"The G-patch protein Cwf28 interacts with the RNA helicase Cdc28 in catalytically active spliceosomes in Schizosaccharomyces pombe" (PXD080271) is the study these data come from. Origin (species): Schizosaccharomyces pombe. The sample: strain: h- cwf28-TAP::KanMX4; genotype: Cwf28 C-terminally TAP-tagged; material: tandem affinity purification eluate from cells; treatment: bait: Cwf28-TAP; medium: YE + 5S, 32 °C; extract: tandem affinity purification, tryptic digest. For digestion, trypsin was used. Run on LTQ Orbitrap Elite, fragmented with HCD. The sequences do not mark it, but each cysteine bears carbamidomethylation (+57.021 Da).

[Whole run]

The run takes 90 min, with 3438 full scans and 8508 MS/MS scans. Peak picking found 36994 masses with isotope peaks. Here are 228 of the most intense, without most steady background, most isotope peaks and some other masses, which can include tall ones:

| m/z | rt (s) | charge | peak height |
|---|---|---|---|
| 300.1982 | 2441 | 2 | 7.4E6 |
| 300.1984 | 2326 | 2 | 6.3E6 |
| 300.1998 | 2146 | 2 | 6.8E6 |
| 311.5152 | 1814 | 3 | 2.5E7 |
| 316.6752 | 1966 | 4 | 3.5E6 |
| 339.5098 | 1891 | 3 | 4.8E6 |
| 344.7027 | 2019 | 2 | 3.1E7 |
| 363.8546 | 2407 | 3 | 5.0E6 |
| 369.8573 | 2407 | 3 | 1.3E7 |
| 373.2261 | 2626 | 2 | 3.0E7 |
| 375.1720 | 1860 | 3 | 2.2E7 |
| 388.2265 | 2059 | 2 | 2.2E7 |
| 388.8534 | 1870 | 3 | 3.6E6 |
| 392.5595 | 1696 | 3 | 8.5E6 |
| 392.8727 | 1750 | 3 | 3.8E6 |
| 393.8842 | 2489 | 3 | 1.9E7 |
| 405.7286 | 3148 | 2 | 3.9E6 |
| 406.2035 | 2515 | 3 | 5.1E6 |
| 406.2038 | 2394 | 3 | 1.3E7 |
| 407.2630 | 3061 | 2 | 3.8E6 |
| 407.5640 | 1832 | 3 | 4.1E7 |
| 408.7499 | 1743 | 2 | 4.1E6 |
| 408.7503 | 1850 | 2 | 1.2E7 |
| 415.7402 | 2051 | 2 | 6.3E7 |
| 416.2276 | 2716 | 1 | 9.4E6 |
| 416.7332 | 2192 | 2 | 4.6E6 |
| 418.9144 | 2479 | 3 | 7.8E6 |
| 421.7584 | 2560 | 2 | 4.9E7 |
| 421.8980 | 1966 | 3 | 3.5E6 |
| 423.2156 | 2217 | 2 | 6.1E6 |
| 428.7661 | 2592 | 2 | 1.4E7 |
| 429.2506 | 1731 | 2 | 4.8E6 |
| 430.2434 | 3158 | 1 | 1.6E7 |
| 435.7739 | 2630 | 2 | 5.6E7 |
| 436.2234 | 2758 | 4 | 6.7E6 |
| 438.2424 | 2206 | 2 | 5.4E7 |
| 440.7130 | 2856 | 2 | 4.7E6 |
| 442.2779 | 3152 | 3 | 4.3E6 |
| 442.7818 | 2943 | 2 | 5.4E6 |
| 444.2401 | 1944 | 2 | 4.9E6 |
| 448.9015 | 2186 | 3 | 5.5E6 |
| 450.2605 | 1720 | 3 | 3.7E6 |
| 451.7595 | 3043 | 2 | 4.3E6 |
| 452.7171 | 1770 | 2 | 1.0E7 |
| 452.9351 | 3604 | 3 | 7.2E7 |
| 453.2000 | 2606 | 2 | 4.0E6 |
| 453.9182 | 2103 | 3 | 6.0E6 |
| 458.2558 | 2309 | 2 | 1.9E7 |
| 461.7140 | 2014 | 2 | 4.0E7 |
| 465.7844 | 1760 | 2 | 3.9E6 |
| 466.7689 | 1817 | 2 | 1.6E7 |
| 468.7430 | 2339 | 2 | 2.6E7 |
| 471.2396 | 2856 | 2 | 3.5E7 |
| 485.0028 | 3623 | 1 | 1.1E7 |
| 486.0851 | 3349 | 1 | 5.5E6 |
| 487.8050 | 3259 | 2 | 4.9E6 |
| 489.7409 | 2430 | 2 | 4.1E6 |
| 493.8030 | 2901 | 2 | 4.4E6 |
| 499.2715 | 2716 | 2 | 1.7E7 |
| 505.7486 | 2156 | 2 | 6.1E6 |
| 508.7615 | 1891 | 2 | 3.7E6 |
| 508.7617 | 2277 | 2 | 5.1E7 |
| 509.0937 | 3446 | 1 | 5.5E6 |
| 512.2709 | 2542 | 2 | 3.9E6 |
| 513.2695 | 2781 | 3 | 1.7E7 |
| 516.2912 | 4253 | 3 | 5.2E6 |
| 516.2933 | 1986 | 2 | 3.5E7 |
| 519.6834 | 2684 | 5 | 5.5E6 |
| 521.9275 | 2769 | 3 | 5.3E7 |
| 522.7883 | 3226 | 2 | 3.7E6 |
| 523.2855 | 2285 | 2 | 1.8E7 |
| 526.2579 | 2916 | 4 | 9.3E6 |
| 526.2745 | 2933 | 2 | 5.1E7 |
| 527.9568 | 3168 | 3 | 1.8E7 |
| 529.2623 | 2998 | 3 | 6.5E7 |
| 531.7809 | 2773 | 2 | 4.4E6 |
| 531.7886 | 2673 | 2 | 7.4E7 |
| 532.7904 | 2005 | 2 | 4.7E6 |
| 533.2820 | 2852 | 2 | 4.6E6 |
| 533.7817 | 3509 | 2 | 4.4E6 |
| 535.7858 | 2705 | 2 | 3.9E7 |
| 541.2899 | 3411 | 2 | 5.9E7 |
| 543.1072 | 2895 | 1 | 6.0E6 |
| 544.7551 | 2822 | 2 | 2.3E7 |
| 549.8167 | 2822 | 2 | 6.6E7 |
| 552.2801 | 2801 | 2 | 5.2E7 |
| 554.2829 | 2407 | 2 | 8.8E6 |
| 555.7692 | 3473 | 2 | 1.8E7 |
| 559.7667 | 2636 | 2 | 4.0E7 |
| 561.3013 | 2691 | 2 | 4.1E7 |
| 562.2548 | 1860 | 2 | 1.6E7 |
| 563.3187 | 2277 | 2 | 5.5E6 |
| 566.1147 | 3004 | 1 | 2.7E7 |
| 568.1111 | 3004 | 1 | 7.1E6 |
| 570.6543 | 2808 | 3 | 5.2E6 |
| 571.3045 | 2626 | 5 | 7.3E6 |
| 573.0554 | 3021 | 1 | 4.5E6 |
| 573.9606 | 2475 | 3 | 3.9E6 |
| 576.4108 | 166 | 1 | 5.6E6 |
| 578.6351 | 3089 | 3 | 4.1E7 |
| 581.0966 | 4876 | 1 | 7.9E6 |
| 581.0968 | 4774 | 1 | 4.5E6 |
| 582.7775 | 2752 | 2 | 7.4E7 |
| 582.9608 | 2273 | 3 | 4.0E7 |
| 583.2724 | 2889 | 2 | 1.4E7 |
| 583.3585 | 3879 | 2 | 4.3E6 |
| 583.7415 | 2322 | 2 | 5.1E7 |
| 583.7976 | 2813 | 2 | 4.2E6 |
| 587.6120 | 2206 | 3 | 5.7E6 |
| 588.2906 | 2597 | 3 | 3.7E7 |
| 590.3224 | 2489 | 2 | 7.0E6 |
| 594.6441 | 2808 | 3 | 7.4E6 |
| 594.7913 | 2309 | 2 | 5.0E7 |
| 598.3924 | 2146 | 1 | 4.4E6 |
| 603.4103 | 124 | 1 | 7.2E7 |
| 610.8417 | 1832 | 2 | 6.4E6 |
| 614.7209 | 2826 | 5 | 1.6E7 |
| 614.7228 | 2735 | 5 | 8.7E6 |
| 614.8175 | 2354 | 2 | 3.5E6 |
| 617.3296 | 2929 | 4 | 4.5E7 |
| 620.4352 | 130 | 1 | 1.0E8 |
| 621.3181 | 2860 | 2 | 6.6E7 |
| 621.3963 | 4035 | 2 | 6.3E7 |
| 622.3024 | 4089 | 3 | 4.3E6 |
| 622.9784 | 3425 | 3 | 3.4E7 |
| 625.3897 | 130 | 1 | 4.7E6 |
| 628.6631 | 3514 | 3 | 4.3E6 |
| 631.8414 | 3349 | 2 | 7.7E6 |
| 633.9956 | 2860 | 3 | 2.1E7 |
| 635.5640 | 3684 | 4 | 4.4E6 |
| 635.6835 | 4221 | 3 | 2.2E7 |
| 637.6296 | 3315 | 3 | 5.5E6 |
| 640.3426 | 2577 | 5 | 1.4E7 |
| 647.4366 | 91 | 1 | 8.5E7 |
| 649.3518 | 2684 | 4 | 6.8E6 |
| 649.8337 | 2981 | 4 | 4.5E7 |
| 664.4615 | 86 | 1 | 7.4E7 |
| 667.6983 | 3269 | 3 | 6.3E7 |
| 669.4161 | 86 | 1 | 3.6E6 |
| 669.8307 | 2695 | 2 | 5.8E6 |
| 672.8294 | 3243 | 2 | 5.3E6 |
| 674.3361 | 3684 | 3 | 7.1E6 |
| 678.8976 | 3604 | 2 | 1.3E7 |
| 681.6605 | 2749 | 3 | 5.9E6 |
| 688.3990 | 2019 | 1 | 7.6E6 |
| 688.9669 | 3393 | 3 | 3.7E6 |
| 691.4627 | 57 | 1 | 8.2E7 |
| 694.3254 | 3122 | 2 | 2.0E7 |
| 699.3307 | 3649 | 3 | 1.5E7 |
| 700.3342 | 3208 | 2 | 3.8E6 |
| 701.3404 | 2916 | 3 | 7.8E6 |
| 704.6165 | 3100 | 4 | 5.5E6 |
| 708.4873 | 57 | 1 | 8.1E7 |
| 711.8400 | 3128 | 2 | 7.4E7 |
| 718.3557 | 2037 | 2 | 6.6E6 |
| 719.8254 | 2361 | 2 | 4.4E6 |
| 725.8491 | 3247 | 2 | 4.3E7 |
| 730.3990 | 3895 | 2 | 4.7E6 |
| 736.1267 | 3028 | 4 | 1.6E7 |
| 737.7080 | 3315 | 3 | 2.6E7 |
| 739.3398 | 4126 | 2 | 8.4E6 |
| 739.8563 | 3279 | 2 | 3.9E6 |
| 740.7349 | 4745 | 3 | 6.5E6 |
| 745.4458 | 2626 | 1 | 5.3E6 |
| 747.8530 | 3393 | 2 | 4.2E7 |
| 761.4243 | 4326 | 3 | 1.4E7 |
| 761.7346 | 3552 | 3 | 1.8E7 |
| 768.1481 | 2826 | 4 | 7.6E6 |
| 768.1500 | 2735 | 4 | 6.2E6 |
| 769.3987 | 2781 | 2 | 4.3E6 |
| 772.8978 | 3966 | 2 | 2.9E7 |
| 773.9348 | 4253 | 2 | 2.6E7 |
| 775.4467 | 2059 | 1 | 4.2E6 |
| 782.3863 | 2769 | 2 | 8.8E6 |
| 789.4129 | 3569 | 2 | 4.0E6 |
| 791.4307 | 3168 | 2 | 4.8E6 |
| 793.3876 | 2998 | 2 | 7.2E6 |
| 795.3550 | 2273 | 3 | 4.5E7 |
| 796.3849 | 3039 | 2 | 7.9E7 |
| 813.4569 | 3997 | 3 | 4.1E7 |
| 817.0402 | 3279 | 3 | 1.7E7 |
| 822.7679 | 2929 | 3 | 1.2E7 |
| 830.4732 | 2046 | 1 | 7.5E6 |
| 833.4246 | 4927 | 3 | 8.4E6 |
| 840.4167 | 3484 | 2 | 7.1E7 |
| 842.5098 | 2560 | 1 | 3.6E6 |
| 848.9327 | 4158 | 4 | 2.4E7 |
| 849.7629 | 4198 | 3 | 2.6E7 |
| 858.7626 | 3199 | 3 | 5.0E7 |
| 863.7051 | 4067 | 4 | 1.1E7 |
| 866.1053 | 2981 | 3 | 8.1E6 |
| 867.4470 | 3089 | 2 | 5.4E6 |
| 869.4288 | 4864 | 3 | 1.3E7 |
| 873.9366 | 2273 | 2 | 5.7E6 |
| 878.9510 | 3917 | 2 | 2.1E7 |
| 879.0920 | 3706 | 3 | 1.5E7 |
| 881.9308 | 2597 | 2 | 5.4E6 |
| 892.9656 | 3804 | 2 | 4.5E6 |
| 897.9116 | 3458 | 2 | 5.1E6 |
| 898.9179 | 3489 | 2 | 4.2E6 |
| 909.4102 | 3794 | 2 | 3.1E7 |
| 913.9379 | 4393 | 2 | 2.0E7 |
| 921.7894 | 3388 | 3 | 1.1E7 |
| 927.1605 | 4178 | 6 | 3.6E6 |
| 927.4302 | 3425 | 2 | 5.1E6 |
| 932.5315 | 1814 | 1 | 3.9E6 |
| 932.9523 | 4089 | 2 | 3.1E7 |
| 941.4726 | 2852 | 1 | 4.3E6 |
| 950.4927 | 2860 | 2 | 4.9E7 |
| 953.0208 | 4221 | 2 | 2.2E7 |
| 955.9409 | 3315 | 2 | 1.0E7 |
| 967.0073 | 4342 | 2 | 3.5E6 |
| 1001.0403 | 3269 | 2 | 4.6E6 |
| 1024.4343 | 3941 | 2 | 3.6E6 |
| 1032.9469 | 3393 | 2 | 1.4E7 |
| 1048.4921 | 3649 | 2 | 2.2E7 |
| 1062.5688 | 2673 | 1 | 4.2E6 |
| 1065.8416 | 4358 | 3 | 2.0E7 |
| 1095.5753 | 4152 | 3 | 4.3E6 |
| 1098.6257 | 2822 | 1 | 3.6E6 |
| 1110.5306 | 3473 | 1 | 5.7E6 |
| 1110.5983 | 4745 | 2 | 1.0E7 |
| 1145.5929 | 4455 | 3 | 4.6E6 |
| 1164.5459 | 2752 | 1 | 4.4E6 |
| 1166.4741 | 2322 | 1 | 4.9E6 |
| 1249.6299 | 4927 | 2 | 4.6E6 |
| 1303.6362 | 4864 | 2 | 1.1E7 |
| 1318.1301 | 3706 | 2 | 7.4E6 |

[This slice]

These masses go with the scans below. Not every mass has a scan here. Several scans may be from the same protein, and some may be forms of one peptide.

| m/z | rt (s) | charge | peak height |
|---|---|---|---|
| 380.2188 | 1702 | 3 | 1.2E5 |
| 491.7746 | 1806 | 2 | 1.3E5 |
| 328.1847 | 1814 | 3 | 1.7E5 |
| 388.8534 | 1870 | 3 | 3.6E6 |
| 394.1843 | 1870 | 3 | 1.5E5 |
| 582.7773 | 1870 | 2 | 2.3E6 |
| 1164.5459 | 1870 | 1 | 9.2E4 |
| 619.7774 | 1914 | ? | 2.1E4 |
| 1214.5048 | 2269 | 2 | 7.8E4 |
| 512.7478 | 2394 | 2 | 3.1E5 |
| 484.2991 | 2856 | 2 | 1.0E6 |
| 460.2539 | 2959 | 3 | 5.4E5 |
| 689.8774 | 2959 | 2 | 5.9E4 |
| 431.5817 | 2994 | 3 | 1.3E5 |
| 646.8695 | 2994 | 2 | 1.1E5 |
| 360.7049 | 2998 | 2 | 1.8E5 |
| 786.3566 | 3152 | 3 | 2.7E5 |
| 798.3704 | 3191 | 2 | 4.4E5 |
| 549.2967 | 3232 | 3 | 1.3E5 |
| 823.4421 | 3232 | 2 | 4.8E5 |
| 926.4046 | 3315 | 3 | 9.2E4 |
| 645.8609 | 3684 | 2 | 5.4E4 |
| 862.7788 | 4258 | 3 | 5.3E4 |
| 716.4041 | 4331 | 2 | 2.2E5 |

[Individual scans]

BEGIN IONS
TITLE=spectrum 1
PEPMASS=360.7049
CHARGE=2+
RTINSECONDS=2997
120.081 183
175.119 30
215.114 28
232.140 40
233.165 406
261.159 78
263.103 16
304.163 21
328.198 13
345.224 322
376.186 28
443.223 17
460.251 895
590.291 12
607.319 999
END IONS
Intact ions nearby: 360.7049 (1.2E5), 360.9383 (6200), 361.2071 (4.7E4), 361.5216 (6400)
Fragment assignments:
y3+ +GGK: 261.159
y6+ +AQF: 607.319
y6++: 304.163
b4+: 460.251
y6-NH3+: 590.291
b4-NH3+: 443.223
immonium F: 120.081
Peptide: LAQFGGK - tentative, 60%
From: Mitochondrial import receptor subunit tom22 (tom22, O13813), if the peptide is right

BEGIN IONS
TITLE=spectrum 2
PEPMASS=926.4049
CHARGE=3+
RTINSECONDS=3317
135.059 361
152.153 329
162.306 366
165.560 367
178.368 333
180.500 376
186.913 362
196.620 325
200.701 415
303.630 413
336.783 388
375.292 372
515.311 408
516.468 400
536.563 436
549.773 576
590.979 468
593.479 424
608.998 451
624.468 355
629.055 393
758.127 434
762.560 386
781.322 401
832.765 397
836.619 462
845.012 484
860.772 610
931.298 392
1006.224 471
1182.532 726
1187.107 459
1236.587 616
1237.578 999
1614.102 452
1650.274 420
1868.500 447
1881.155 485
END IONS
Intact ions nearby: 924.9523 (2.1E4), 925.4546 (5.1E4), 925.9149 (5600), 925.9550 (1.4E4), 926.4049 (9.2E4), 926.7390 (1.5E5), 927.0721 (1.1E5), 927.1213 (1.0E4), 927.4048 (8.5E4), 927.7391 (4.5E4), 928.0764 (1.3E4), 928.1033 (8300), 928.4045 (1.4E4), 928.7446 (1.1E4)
Fragment assignments: none
Peptide: unidentified

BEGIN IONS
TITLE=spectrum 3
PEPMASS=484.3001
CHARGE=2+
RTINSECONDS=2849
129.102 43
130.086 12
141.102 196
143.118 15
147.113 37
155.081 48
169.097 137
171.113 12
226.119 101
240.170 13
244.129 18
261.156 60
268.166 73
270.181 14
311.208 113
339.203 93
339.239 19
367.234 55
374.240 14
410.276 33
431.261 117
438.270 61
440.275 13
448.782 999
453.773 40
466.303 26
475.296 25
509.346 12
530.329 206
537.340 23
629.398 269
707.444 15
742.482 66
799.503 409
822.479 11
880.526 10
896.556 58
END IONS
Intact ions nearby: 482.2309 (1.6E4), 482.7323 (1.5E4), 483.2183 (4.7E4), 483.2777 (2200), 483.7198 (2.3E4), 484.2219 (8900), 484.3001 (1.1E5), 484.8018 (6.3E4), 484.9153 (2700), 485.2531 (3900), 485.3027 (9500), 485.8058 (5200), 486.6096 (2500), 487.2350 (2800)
Fragment assignments:
y1+ +K: 147.113
y2+ +N: 261.156
y3+ +L: 374.240
y4+ +G: 431.261
y5+ +V: 530.329
y6+ +V: 629.398
y7+ +L: 742.482
y8+ +G: 799.503
y9+ +P: 896.556
y9++: 448.782
b2+ +AP: 169.097
b3+ +G: 226.119
b4+ +L: 339.203
b5+ +V: 438.270
b6+ +V: 537.340
b8+ +GL: 707.444
y1-H2O+: 129.102
y1-NH3+: 130.086
y2-NH3+: 244.129
a2+: 141.102
a4+: 311.208
a5+: 410.276
a6+: 509.346
prec-H2O++: 475.296
int(GL-CO): 143.118
int(PG): 155.081
int(GL): 171.113
int(PGL): 268.166
int(GLV): 270.181
int(PGLV): 367.234
int(PGLVV): 466.303
Peptide: APGLVVGLNK - confident, 99%
From: Large ribosomal subunit protein eL36A (rpl3601, Q92365) (or a close relative)

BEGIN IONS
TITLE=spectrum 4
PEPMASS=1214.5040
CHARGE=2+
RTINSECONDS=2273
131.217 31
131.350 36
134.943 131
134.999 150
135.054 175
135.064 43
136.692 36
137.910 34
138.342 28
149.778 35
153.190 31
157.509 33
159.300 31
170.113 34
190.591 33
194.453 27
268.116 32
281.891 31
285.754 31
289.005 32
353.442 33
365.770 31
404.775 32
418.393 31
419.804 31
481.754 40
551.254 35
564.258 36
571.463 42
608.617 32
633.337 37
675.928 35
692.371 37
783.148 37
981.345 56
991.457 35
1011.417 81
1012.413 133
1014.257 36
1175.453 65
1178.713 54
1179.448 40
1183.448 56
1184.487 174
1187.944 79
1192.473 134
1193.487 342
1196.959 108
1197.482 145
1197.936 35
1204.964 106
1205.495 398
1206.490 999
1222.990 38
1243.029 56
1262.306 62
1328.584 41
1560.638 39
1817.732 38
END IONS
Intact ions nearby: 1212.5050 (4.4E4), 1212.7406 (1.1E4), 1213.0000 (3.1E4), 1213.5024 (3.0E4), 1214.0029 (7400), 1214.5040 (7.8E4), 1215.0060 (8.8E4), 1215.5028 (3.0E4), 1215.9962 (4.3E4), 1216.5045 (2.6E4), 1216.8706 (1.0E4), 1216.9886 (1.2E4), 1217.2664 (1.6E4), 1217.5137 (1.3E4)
Fragment assignments: none
Peptide: no reliable match

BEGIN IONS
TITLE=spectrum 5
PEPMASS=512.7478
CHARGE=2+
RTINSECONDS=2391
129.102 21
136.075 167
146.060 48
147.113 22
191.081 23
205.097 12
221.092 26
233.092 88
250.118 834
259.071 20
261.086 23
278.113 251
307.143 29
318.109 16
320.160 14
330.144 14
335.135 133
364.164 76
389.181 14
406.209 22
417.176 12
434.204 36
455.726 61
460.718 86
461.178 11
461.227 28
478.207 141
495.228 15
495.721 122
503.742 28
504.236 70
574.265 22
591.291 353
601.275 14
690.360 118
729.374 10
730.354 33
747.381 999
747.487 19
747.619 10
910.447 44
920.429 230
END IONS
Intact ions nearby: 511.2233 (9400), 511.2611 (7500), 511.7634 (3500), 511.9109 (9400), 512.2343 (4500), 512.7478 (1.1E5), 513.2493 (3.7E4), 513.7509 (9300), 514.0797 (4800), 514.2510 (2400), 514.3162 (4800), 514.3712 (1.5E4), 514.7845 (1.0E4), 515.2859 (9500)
Fragment assignments:
y1+ +K: 147.113
y2+ +C: 307.143
y3+ +G: 364.164
y4+ +N: 478.207
y5+ +L: 591.291
y6+ +V: 690.360
y7+ +G: 747.381
y8+ +Y: 910.447
y8++: 455.726
b2+ +NY: 278.113
b3+ +G: 335.135
b4+ +V: 434.204
y1-H2O+: 129.102
y4-NH3+: 461.178
y5-NH3+: 574.265
y7-NH3+: 730.354
b2-NH3+: 261.086
b3-NH3+: 318.109
b4-NH3+: 417.176
a2+: 250.118
a4+: 406.209
prec-H2O++: 503.742
prec-NH3++: 504.236
int(YG): 221.092
int(YGV): 320.160
immonium Y: 136.075
Peptide: NYGVLNGCK - confident, 99%
From: Pre-mRNA-splicing factor cwf17 (cwf17, O94620)

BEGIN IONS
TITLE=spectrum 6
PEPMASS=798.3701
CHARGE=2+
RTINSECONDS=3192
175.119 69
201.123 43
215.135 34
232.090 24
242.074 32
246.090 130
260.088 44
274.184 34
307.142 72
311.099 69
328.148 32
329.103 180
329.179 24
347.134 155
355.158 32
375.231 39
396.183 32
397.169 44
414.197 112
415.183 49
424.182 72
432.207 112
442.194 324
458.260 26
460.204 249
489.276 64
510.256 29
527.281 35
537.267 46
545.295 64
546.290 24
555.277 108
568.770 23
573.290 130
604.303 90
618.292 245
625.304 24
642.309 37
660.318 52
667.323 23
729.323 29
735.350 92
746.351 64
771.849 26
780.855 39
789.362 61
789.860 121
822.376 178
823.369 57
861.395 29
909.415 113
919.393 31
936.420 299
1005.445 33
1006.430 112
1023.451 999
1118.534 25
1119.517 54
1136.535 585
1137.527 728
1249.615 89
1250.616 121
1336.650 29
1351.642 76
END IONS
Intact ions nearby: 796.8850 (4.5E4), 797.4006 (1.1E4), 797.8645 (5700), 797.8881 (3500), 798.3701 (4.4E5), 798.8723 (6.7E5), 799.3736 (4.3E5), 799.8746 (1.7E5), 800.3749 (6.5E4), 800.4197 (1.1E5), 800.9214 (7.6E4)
Fragment assignments:
y1+ +R: 175.119
y2+ +V: 274.184
y3+ +T: 375.231
y4+ +N: 489.276
y5+ +D: 604.303
y6+ +M: 735.350
y7+ +S: 822.376
y8+ +N: 936.420
y9+ +S: 1023.451
y10+ +L: 1136.535
y10++: 568.770
y11+ +L: 1249.615
y12+ +S: 1336.650
b3+ +DGS: 260.088
b5+ +SL: 460.204
b6+ +L: 573.290
b7+ +S: 660.318
b9+ +NS: 861.395
y8-NH3+: 919.393
y9-H2O+: 1005.445
y9-NH3+: 1006.430
y10-H2O+: 1118.534
y10-NH3+: 1119.517
b3-H2O+: 242.074
b5-H2O+: 442.194
b6-H2O+: 555.277
b7-H2O+: 642.309
a3+: 232.090
a5+: 432.207
a6+: 545.295
prec-H2O++: 789.362
prec-NH3++: 789.860
int(SL): 201.123
y11+ isotope: 1250.616
Peptide: DGSSLLSNSMDNTVR - confident, 99%
From: Pre-mRNA-splicing factor cwf17 (cwf17, O94620)

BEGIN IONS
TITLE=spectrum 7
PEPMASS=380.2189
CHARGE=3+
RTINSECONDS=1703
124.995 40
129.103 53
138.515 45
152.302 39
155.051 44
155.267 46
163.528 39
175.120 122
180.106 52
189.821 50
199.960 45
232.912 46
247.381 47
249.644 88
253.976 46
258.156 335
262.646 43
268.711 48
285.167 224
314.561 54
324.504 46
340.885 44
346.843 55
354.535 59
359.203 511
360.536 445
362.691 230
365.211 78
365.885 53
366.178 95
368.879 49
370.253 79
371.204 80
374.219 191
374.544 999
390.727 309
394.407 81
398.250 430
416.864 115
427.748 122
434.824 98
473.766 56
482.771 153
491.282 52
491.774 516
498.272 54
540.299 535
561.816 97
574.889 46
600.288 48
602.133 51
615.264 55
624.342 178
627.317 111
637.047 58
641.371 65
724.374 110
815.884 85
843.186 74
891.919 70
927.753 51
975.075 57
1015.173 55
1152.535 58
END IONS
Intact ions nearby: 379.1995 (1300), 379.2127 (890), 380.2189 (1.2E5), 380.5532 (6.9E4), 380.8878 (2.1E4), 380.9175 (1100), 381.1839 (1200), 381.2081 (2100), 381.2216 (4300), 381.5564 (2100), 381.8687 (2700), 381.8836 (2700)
Fragment assignments:
y1+ +R: 175.120
y3+ +PS: 359.203
y3++: 180.106
y4++ +R: 258.156
y6++ +PE: 371.204
y7++ +L: 427.748
y8++ +Q: 491.774
b2+ +RQ: 285.167
b3+ +L: 398.250
b5+ +PE: 624.342
b6++ +R: 390.727
b8++ +PS: 482.771
y4-NH3++: 249.644
y5-NH3+: 627.317
y6-NH3+: 724.374
y6-NH3++: 362.691
b8-H2O++: 473.766
a3+: 370.253
prec-H2O+++: 374.219
prec-NH3+++: 374.544
Peptide: RQLPERPSR - confident, 99%
From: Large ribosomal subunit protein eL36A (rpl3601, Q92365) (or a close relative)

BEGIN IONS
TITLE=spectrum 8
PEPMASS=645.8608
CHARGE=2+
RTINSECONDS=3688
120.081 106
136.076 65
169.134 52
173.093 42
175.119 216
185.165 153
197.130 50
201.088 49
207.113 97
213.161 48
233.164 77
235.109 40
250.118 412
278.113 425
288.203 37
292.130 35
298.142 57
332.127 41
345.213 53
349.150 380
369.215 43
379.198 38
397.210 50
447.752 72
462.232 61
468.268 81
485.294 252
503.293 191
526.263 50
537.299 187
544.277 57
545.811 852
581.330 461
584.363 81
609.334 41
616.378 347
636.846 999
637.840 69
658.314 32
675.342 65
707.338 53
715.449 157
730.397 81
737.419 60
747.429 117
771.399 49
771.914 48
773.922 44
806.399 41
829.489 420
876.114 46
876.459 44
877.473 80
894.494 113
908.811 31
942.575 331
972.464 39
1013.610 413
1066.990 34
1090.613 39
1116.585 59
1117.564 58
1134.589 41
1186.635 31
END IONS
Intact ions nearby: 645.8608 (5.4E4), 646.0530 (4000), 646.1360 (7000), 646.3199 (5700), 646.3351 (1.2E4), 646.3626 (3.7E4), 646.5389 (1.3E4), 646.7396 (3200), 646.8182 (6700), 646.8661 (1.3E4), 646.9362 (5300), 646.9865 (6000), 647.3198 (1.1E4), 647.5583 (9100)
Fragment assignments:
y1+ +R: 175.119
y2+ +L: 288.203
y4+ +SQ: 503.293
y5+ +L: 616.378
y6+ +V: 715.449
y7+ +N: 829.489
y8+ +L: 942.575
y9+ +A: 1013.610
b2+ +NY: 278.113
b3+ +A: 349.150
b4+ +L: 462.232
b6+ +NV: 675.342
b3-NH3+: 332.127
b6-NH3+: 658.314
b7-NH3+: 771.399
a2+: 250.118
int(VL-CO): 185.165
int(YA-CO): 207.113
int(VL): 213.161
int(YA): 235.109
immonium Y: 136.076
Peptide: NYALNVLSQLR - confident, 99%
From: Iron-sensing transcriptional repressor (fep1, Q10134)

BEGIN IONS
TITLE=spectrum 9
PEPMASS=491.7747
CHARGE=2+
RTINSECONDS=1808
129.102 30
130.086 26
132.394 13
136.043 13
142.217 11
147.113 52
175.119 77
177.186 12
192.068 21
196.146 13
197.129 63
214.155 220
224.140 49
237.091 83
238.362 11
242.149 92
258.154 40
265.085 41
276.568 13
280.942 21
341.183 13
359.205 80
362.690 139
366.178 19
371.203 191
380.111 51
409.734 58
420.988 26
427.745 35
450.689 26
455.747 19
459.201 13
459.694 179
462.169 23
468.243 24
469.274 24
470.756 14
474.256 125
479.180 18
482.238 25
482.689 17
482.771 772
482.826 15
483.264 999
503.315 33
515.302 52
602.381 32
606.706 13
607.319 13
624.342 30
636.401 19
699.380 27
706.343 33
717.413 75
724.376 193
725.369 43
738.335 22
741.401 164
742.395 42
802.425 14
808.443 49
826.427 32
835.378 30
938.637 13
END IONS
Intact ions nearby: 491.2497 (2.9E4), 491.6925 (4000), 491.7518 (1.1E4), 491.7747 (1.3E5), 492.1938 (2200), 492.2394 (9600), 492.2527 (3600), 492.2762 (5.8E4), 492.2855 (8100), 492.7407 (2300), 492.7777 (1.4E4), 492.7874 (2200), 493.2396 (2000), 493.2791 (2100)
Compared with scan 7, this peptide measures about 156.10 Da lighter. Recurring here: that scan's y1+, y3+, y4++, y6++ and y7++. Moved by the same mass: scan 7's b3+ to 242.149 (b2+ here), b5+ to 468.243 (b4+ here).
Fragment assignments:
y1+ +R: 175.119
y3+ +PS: 359.205
y4+ +R: 515.302
y4++: 258.154
y6+ +PE: 741.401
y6++: 371.203
y7++ +L: 427.745
b2+ +QL: 242.149
b4+ +PE: 468.243
b5+ +R: 624.342
b7+ +PS: 808.443
y6-NH3+: 724.376
y6-NH3++: 362.690
b2-H2O+: 224.140
b5-NH3+: 607.319
a2+: 214.155
prec-H2O++: 482.771
prec-NH3++: 483.264
Peptide: QLPERPSR - fairly confident, 90%
From: Large ribosomal subunit protein eL36A (rpl3601, Q92365) (or a close relative)

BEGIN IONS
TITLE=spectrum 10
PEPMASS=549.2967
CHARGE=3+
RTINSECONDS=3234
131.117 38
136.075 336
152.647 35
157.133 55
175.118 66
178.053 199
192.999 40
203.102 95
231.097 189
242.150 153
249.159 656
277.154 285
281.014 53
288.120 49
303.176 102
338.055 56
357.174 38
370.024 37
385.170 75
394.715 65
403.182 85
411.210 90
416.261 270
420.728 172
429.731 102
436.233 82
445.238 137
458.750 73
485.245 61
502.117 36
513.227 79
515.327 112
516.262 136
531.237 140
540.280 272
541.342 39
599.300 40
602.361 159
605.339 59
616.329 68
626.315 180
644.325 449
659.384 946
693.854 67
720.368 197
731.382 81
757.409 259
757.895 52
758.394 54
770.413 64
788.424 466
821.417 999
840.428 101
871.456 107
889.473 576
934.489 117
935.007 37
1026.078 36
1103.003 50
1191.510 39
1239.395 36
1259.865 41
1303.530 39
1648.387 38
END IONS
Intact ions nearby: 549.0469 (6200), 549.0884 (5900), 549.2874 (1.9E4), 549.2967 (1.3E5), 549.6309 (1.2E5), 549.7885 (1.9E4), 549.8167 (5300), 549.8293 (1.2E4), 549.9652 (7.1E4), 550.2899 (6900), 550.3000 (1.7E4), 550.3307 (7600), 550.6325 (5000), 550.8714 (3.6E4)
Fragment assignments:
y1+ +R: 175.118
y2+ +Q: 303.176
y3+ +L: 416.261
y4+ +V: 515.327
y5+ +S: 602.361
y6+ +G: 659.384
y7+ +E: 788.424
y7++: 394.715
y8+ +T: 889.473
y8++: 445.238
b2+ +IQ: 242.150
b3+ +D: 357.174
b5+ +SS: 531.237
b6+ +L: 644.325
b7+ +I: 757.409
y7-H2O+: 770.413
y8-H2O+: 871.456
y8-H2O++: 436.233
y13-H2O++: 693.854
y14-H2O++: 757.895
y14-NH3++: 758.394
b5-H2O+: 513.227
b6-H2O+: 626.315
a6+: 616.329
int(TE-CO): 203.102
int(TE): 231.097
int(TEG): 288.120
int(DSSL): 403.182
Peptide: IQDSSLITEGSVLQR - confident, 99%
From: Pre-mRNA-splicing factor cwf17 (cwf17, O94620)

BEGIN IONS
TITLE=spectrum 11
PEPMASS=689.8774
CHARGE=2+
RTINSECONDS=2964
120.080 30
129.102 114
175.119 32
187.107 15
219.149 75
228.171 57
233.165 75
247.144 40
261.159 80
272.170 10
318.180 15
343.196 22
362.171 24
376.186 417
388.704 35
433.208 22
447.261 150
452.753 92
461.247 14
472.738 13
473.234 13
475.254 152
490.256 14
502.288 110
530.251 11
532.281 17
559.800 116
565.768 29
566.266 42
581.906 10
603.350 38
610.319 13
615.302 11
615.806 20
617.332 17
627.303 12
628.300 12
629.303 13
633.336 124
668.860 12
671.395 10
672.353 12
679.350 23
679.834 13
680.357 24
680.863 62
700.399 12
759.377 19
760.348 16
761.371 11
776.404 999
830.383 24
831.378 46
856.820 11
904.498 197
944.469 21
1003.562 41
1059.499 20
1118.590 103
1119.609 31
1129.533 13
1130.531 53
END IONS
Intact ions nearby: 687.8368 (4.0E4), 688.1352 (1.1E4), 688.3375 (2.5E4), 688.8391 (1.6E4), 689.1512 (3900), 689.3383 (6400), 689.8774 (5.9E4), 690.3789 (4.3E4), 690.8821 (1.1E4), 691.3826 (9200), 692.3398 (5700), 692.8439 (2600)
Fragment assignments:
y1+ +R: 175.119
y4+ +SAQ: 461.247
y5+ +A: 532.281
y6+ +F: 679.350
y7+ +P: 776.404
y7++: 388.704
y8+ +K: 904.498
y8++: 452.753
y9+ +V: 1003.562
y9++: 502.288
y10+ +D: 1118.590
y10++: 559.800
y11++ +F: 633.336
b2+ +IF: 261.159
b3+ +D: 376.186
b4+ +V: 475.254
b5+ +K: 603.350
b6+ +P: 700.399
y7-NH3+: 759.377
a2+: 233.165
a4+: 447.261
prec-H2O++: 680.863
int(VK): 228.171
int(DVK): 343.196
int(FDV): 362.171
immonium F: 120.080
Peptide: IFDVKPFASAQR - confident, 99%
From: Pre-mRNA-splicing factor cwf17 (cwf17, O94620)

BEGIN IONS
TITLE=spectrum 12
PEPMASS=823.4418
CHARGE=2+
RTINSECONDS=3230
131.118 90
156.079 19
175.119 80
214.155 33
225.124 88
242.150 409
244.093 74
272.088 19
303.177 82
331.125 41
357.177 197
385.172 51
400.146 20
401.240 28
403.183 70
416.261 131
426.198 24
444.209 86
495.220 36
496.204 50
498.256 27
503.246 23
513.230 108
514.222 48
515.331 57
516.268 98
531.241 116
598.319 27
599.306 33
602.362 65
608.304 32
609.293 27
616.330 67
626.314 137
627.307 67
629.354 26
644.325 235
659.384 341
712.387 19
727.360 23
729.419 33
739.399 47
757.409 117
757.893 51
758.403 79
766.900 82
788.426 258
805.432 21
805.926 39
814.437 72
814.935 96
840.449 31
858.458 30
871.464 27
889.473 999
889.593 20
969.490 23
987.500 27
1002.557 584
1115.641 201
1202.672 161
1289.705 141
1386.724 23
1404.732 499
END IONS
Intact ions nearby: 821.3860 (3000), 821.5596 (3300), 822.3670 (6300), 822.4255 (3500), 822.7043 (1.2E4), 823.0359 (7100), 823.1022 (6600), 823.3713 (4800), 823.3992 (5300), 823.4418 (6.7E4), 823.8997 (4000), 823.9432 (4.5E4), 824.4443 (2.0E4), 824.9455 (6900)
The same neutral mass as scan 10, at another charge and at about the same time. Recurring here: that scan's y1+, y2+, y3+, y4+, y5+, y6+, y7+ and y8+.
Fragment assignments:
y1+ +R: 175.119
y2+ +Q: 303.177
y3+ +L: 416.261
y4+ +V: 515.331
y5+ +S: 602.362
y6+ +G: 659.384
y7+ +E: 788.426
y8+ +T: 889.473
y9+ +I: 1002.557
y10+ +L: 1115.641
y11+ +S: 1202.672
y12+ +S: 1289.705
y13+ +D: 1404.732
y14++ +Q: 766.900
b2+ +IQ: 242.150
b3+ +D: 357.177
b4+ +S: 444.209
b5+ +S: 531.241
b6+ +L: 644.325
b7+ +I: 757.409
b8+ +T: 858.458
b9+ +E: 987.500
y8-H2O+: 871.464
y13-H2O+: 1386.724
y14-H2O++: 757.893
b2-NH3+: 225.124
b4-H2O+: 426.198
b5-H2O+: 513.230
b6-H2O+: 626.314
b7-H2O+: 739.399
b8-H2O+: 840.449
b9-H2O+: 969.490
a2+: 214.155
a5+: 503.246
a6+: 616.330
a7+: 729.419
prec-H2O++: 814.437
prec-NH3++: 814.935
int(QD): 244.093
int(QDS): 331.125
int(SSLI): 401.240
int(DSSL): 403.183
Peptide: IQDSSLITEGSVLQR - confident, 99%
From: Pre-mRNA-splicing factor cwf17 (cwf17, O94620)

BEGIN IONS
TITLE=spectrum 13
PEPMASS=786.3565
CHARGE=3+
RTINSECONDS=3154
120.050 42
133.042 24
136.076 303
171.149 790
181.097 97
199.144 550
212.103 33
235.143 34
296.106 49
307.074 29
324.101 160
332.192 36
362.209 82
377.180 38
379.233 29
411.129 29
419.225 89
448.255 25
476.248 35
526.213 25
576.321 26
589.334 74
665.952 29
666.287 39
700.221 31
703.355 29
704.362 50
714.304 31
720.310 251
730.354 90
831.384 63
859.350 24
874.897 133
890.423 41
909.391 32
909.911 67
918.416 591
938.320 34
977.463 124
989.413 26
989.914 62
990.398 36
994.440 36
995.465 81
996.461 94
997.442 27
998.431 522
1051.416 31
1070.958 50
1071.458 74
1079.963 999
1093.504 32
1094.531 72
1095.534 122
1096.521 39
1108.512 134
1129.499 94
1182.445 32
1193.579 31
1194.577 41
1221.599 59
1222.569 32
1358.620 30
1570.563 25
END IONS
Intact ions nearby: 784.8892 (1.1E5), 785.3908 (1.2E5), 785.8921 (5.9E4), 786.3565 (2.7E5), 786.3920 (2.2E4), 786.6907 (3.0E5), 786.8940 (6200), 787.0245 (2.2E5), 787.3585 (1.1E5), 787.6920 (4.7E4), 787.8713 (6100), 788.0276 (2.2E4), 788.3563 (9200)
Fragment assignments:
y3+ +GQK: 332.192
y4+ +S: 419.225
y6+ +AV: 589.334
y7+ +D: 704.362
y9+ +SW: 977.463
y10+ +M: 1108.512
y11+ +L: 1221.599
y13++ +TH: 730.354
y15++ +SD: 831.384
y16++ +S: 874.897
y17++ +S: 918.416
y18++ +C: 998.431
y18+++: 665.952
y19++ +Y: 1079.963
y19+++: 720.310
y20++ +V: 1129.499
b2+ +VV: 199.144
b3+ +Y: 362.209
y17-NH3++: 909.911
y18-NH3++: 989.914
y19-H2O++: 1070.958
y19-NH3++: 1071.458
a2+: 171.149
int(YC-CO): 296.106
int(YC): 324.101
immonium C(cam): 133.042
immonium Y: 136.076
y18+++ isotope: 666.287
Peptide: VVYCSSSDTHLMSWDAVSGQK - confident, 99%
From: Pre-mRNA-splicing factor cwf17 (cwf17, O94620)

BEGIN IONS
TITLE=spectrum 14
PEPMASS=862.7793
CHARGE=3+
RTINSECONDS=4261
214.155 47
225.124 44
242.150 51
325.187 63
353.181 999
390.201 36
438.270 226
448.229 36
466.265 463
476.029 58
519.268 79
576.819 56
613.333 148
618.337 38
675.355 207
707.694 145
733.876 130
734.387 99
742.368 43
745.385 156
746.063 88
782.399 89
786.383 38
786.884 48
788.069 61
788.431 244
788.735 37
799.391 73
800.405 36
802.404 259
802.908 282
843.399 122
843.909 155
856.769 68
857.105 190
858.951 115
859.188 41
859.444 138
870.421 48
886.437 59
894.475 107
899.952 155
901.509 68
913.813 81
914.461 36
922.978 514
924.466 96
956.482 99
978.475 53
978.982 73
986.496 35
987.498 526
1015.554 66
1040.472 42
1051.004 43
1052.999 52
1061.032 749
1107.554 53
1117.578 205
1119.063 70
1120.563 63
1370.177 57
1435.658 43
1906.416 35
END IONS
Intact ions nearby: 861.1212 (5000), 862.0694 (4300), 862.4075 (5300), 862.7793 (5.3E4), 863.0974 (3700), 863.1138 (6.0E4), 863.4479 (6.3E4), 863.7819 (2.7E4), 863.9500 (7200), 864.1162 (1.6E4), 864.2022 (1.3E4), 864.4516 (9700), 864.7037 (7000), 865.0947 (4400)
Fragment assignments:
y3+ +WSR: 448.229
y4+ +A: 519.268
y5+ +V: 618.337
y6+ +G: 675.355
y7+ +L: 788.431
y8+ +L: 901.509
y9+ +N: 1015.554
y10++ +H: 576.819
y13++ +GQE: 733.876
y14++ +H: 802.404
y15++ +I: 858.951
y16++ +A: 894.475
y17++ +G: 922.978
y18++ +E: 987.498
y19++ +F: 1061.032
y20++ +I: 1117.578
y20+++: 745.385
y21+++ +Q: 788.069
b2+ +(pyro)-QL: 225.124
b3+ +Q: 353.181
b4+ +I: 466.265
b5+ +F: 613.333
b6+ +E: 742.368
b7+ +G: 799.391
b8+ +A: 870.421
b10+ +IH: 1120.563
b14++: 786.383
b15++ +N: 843.399
b16++ +L: 899.952
b17++ +L: 956.482
y17-NH3++: 914.461
y18-NH3++: 978.982
a3+: 325.187
a4+: 438.270
prec-H2O+++: 856.769
prec-NH3+++: 857.105
int(LQ-CO): 214.155
int(LQ): 242.150
int(IFE): 390.201
b14++ isotope: 786.884
y14++ isotope: 802.908
Peptide: (pyro)-QLQIFEGAIHGQEHNLLGVAWSR - confident, 99%
From: Pre-mRNA-splicing factor cwf17 (cwf17, O94620)

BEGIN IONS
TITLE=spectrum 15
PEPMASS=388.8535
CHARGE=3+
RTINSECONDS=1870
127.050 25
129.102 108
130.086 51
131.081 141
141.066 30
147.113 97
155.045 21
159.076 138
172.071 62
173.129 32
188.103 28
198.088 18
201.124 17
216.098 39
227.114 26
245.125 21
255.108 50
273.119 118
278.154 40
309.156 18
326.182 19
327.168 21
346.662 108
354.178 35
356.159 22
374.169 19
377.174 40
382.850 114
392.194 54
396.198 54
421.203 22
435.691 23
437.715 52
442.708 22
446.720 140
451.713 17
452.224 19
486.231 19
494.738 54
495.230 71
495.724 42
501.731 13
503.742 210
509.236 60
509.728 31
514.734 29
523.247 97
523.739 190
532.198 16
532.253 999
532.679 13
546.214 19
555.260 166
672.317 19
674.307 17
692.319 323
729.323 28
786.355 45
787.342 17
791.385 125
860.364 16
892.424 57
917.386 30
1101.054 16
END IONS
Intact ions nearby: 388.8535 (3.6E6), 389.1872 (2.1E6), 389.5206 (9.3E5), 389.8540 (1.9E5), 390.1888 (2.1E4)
Fragment assignments:
y1+ +K: 147.113
y2+ +M: 278.154
y3+ +N: 392.194
y4+ +Y: 555.260
y5+ +H: 692.319
y5++: 346.662
y6+ +V: 791.385
y6++: 396.198
y7++ +T: 446.720
y8++ +N: 503.742
y9++ +G: 532.253
b2+ +TG: 159.076
b3+ +N: 273.119
b4+ +T: 374.169
b9++: 509.728
y1-H2O+: 129.102
y1-NH3+: 130.086
y7-H2O++: 437.715
y8-H2O++: 494.738
y8-NH3++: 495.230
y9-H2O++: 523.247
y9-NH3++: 523.739
b2-H2O+: 141.066
b3-H2O+: 255.108
b4-H2O+: 356.159
b8-NH3++: 435.691
a2+: 131.081
a3+: 245.125
prec-H2O+++: 382.850
int(GN): 172.071
int(TV-CO): 173.129
int(NT-CO): 188.103
int(NT-H2O): 198.088
int(TV): 201.124
int(NT): 216.098
int(NTVH): 452.224
int(HYNM): 546.214
Peptide: TGNTVHYNMK - confident, 99%
From: Large ribosomal subunit protein eL39 (rpl39, P05767)

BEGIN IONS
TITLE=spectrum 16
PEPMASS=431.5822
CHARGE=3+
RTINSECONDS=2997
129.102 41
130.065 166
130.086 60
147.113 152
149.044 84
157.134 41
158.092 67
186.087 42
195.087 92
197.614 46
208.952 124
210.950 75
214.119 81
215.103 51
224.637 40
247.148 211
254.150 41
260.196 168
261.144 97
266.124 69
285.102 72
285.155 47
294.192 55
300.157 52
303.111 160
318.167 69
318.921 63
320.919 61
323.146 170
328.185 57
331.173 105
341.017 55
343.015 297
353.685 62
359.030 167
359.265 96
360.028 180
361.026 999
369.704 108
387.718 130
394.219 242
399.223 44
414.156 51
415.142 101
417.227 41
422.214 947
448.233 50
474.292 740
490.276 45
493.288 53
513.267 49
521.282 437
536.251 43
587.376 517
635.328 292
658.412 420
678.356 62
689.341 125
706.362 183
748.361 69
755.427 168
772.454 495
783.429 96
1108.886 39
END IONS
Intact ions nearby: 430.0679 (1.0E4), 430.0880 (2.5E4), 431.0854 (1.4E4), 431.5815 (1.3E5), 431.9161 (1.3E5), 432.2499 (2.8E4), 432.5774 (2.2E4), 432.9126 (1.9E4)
Fragment assignments:
y1+ +K: 147.113
y2+ +L: 260.196
y3+ +V: 359.265
y4+ +D: 474.292
y5+ +L: 587.376
y5++: 294.192
y6+ +A: 658.412
y7+ +N: 772.454
b2+ +GH: 195.087
b3+ +A: 266.124
b4+ +G: 323.146
b5+ +V: 422.214
b6+ +V: 521.282
b6++: 261.144
b7+ +N: 635.328
b7++: 318.167
b8+ +A: 706.362
b8++: 353.685
y1-H2O+: 129.102
y1-NH3+: 130.086
y7-NH3+: 755.427
b8-NH3+: 689.341
a5+: 394.219
a6+: 493.288
int(NA-CO): 158.092
int(NA): 186.087
int(VN): 214.119
int(DV): 215.103
int(VNA): 285.155
int(ALD): 300.157
int(LDV): 328.185
int(ALDV): 399.223
Peptide: GHAGVVNALDVLK - confident, 99%
From: Pre-mRNA-splicing factor cwf17 (cwf17, O94620)

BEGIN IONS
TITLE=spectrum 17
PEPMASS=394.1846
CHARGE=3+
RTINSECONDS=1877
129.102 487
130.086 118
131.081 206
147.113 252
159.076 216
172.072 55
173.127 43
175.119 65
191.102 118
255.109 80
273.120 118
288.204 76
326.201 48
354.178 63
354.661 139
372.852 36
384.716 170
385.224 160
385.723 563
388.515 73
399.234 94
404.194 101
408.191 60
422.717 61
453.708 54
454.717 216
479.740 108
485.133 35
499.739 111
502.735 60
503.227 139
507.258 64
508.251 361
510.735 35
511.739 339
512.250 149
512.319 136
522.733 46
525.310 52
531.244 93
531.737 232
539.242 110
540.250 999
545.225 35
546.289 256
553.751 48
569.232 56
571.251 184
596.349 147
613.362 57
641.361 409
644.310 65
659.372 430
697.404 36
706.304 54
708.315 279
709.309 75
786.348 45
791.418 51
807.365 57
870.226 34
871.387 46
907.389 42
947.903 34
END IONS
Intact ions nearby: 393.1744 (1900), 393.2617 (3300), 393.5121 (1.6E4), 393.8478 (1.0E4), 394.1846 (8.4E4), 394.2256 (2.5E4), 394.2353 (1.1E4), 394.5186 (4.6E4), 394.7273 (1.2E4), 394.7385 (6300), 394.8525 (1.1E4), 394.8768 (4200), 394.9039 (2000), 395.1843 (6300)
Compared with scan 15, the neutral mass is about 15.99 Da heavier. Shared peaks include that scan's b2+, b3+ and y1+. Moved by the same mass, divided by the ion's charge: that scan's y3+ to 408.191, y4+ to 571.251, y5+ to 708.315, y5++ to 354.661, y6++ to 404.194.
Fragment assignments:
y1+ +K: 147.113
y3+ +NM(ox): 408.191
y4+ +Y: 571.251
y5+ +H: 708.315
y5++: 354.661
y6++ +V: 404.194
y7++ +T: 454.717
y8++ +N: 511.739
y9++ +G: 540.250
b2+ +TG: 159.076
b3+ +N: 273.120
y1-H2O+: 129.102
y1-NH3+: 130.086
y4-CH4SO+: 507.258
y5-CH4SO+: 644.310
y7-CH4SO++: 422.717
y8-CH4SO++: 479.740
y8-H2O++: 502.735
y8-NH3++: 503.227
y9-CH4SO++: 508.251
y9-H2O++: 531.244
y9-NH3++: 531.737
b3-H2O+: 255.109
a2+: 131.081
prec-CH4SO+++: 372.852
int(GN): 172.072
Peptide: TGNTVHYNM(ox)K - confident, 99%
From: Large ribosomal subunit protein eL39 (rpl39, P05767)

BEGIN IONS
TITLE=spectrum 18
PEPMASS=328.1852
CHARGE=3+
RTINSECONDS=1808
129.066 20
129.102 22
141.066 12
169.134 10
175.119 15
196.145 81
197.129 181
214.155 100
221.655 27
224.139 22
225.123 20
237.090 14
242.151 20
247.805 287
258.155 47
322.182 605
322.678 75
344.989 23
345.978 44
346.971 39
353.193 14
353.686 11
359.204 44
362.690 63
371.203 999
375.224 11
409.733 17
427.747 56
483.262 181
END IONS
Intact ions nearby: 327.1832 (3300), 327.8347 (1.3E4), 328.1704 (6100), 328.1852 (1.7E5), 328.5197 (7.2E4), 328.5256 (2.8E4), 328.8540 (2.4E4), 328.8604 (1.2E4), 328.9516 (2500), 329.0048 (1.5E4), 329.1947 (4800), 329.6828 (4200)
Same neutral mass as scan 9, in a different charge state and at about the same time. Recurring here: that scan's b2+, y1+, y3+, y4++, y6++ and y7++.
Fragment assignments:
y1+ +R: 175.119
y3+ +PS: 359.204
y4++ +R: 258.155
y5++ +E: 322.678
y6++ +P: 371.203
y6+++: 247.805
y7++ +L: 427.747
b2+ +QL: 242.151
y6-NH3++: 362.690
b2-H2O+: 224.139
b2-NH3+: 225.123
a2+: 214.155
prec-H2O+++: 322.182
Peptide: QLPERPSR - confident, 99%
From: Large ribosomal subunit protein eL36A (rpl3601, Q92365) (or a close relative)

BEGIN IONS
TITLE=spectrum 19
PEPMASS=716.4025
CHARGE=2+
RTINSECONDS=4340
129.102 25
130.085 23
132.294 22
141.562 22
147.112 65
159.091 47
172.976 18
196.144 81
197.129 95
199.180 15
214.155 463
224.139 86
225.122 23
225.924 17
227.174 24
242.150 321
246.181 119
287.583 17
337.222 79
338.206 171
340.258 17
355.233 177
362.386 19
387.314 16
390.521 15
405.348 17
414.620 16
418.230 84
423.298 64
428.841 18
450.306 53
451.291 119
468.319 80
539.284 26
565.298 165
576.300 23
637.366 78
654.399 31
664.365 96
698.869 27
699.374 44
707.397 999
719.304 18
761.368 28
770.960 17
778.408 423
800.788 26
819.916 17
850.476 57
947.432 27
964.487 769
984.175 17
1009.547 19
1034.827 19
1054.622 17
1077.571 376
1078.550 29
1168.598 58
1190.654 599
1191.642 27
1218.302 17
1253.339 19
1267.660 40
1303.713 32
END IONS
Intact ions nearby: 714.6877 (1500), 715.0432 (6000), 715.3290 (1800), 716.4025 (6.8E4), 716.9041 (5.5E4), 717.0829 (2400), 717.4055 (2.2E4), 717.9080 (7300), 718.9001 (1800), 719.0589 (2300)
Fragment assignments:
y1+ +K: 147.112
y2+ +V: 246.181
y4+ +GD: 418.230
y5+ +F: 565.298
y6+ +V: 664.365
y7+ +N: 778.408
y8+ +W: 964.487
y9+ +L: 1077.571
y9++: 539.284
y10+ +L: 1190.654
b2+ +QI: 242.150
b3+ +L: 355.233
b4+ +L: 468.319
b5+ +W: 654.399
y1-H2O+: 129.102
y1-NH3+: 130.085
b2-H2O+: 224.139
b2-NH3+: 225.122
b3-H2O+: 337.222
b3-NH3+: 338.206
b4-H2O+: 450.306
b4-NH3+: 451.291
b5-NH3+: 637.366
b7-NH3+: 850.476
a2+: 214.155
prec-H2O++: 707.397
int(IL-CO): 199.180
int(IL): 227.174
int(ILL): 340.258
immonium W: 159.091
Peptide: QILLWNVFGDVK - confident, 99%
From: Pre-mRNA-splicing factor cwf17 (cwf17, O94620)

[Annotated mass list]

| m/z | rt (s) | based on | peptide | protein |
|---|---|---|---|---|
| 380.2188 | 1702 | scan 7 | RQLPERPSR | rpl3601 (or a close relative) |
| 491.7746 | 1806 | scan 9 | QLPERPSR | rpl3601 (or a close relative) |
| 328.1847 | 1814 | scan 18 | QLPERPSR | rpl3601 (or a close relative) |
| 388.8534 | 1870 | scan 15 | TGNTVHYNMK | rpl39 |
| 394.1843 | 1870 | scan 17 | TGNTVHYNM(ox)K | rpl39 |
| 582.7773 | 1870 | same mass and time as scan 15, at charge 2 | TGNTVHYNMK | rpl39 |
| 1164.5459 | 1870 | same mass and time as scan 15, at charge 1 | TGNTVHYNMK | rpl39 |
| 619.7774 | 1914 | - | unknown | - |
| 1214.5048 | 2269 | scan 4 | unknown | - |
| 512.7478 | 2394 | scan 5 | NYGVLNGCK | cwf17 |
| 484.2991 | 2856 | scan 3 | APGLVVGLNK | rpl3601 (or a close relative) |
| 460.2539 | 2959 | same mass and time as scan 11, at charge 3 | IFDVKPFASAQR | cwf17 |
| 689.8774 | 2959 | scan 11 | IFDVKPFASAQR | cwf17 |
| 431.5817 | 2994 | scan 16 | GHAGVVNALDVLK | cwf17 |
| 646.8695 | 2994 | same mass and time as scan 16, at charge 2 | GHAGVVNALDVLK | cwf17 |
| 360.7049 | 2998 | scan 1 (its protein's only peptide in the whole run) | LAQFGGK (uncertain) | tom22, if the peptide is right (rests on one peptide) |
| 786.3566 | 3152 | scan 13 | VVYCSSSDTHLMSWDAVSGQK | cwf17 |
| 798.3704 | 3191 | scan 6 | DGSSLLSNSMDNTVR | cwf17 |
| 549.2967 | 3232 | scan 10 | IQDSSLITEGSVLQR | cwf17 |
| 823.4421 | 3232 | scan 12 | IQDSSLITEGSVLQR | cwf17 |
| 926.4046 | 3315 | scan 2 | unknown | - |
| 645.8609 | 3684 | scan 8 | NYALNVLSQLR | fep1 |
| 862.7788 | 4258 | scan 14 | (pyro)-QLQIFEGAIHGQEHNLLGVAWSR | cwf17 |
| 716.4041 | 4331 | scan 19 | QILLWNVFGDVK | cwf17 |

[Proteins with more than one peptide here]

- Scans 3, 7, 9 and 18: 3 peptides of Large ribosomal subunit protein eL36A (rpl3601, Q92365). These scans cover residues 2-11 and 18-26 of its 99 residues. Each could also come from a close relative.
- Scans 5, 6, 10, 11, 12, 13, 14, 16 and 19: 8 peptides of Pre-mRNA-splicing factor cwf17 (cwf17, O94620). These scans cover residues 21-35, 73-93, 107-127, 133-145 and 230-279 of its 340 residues.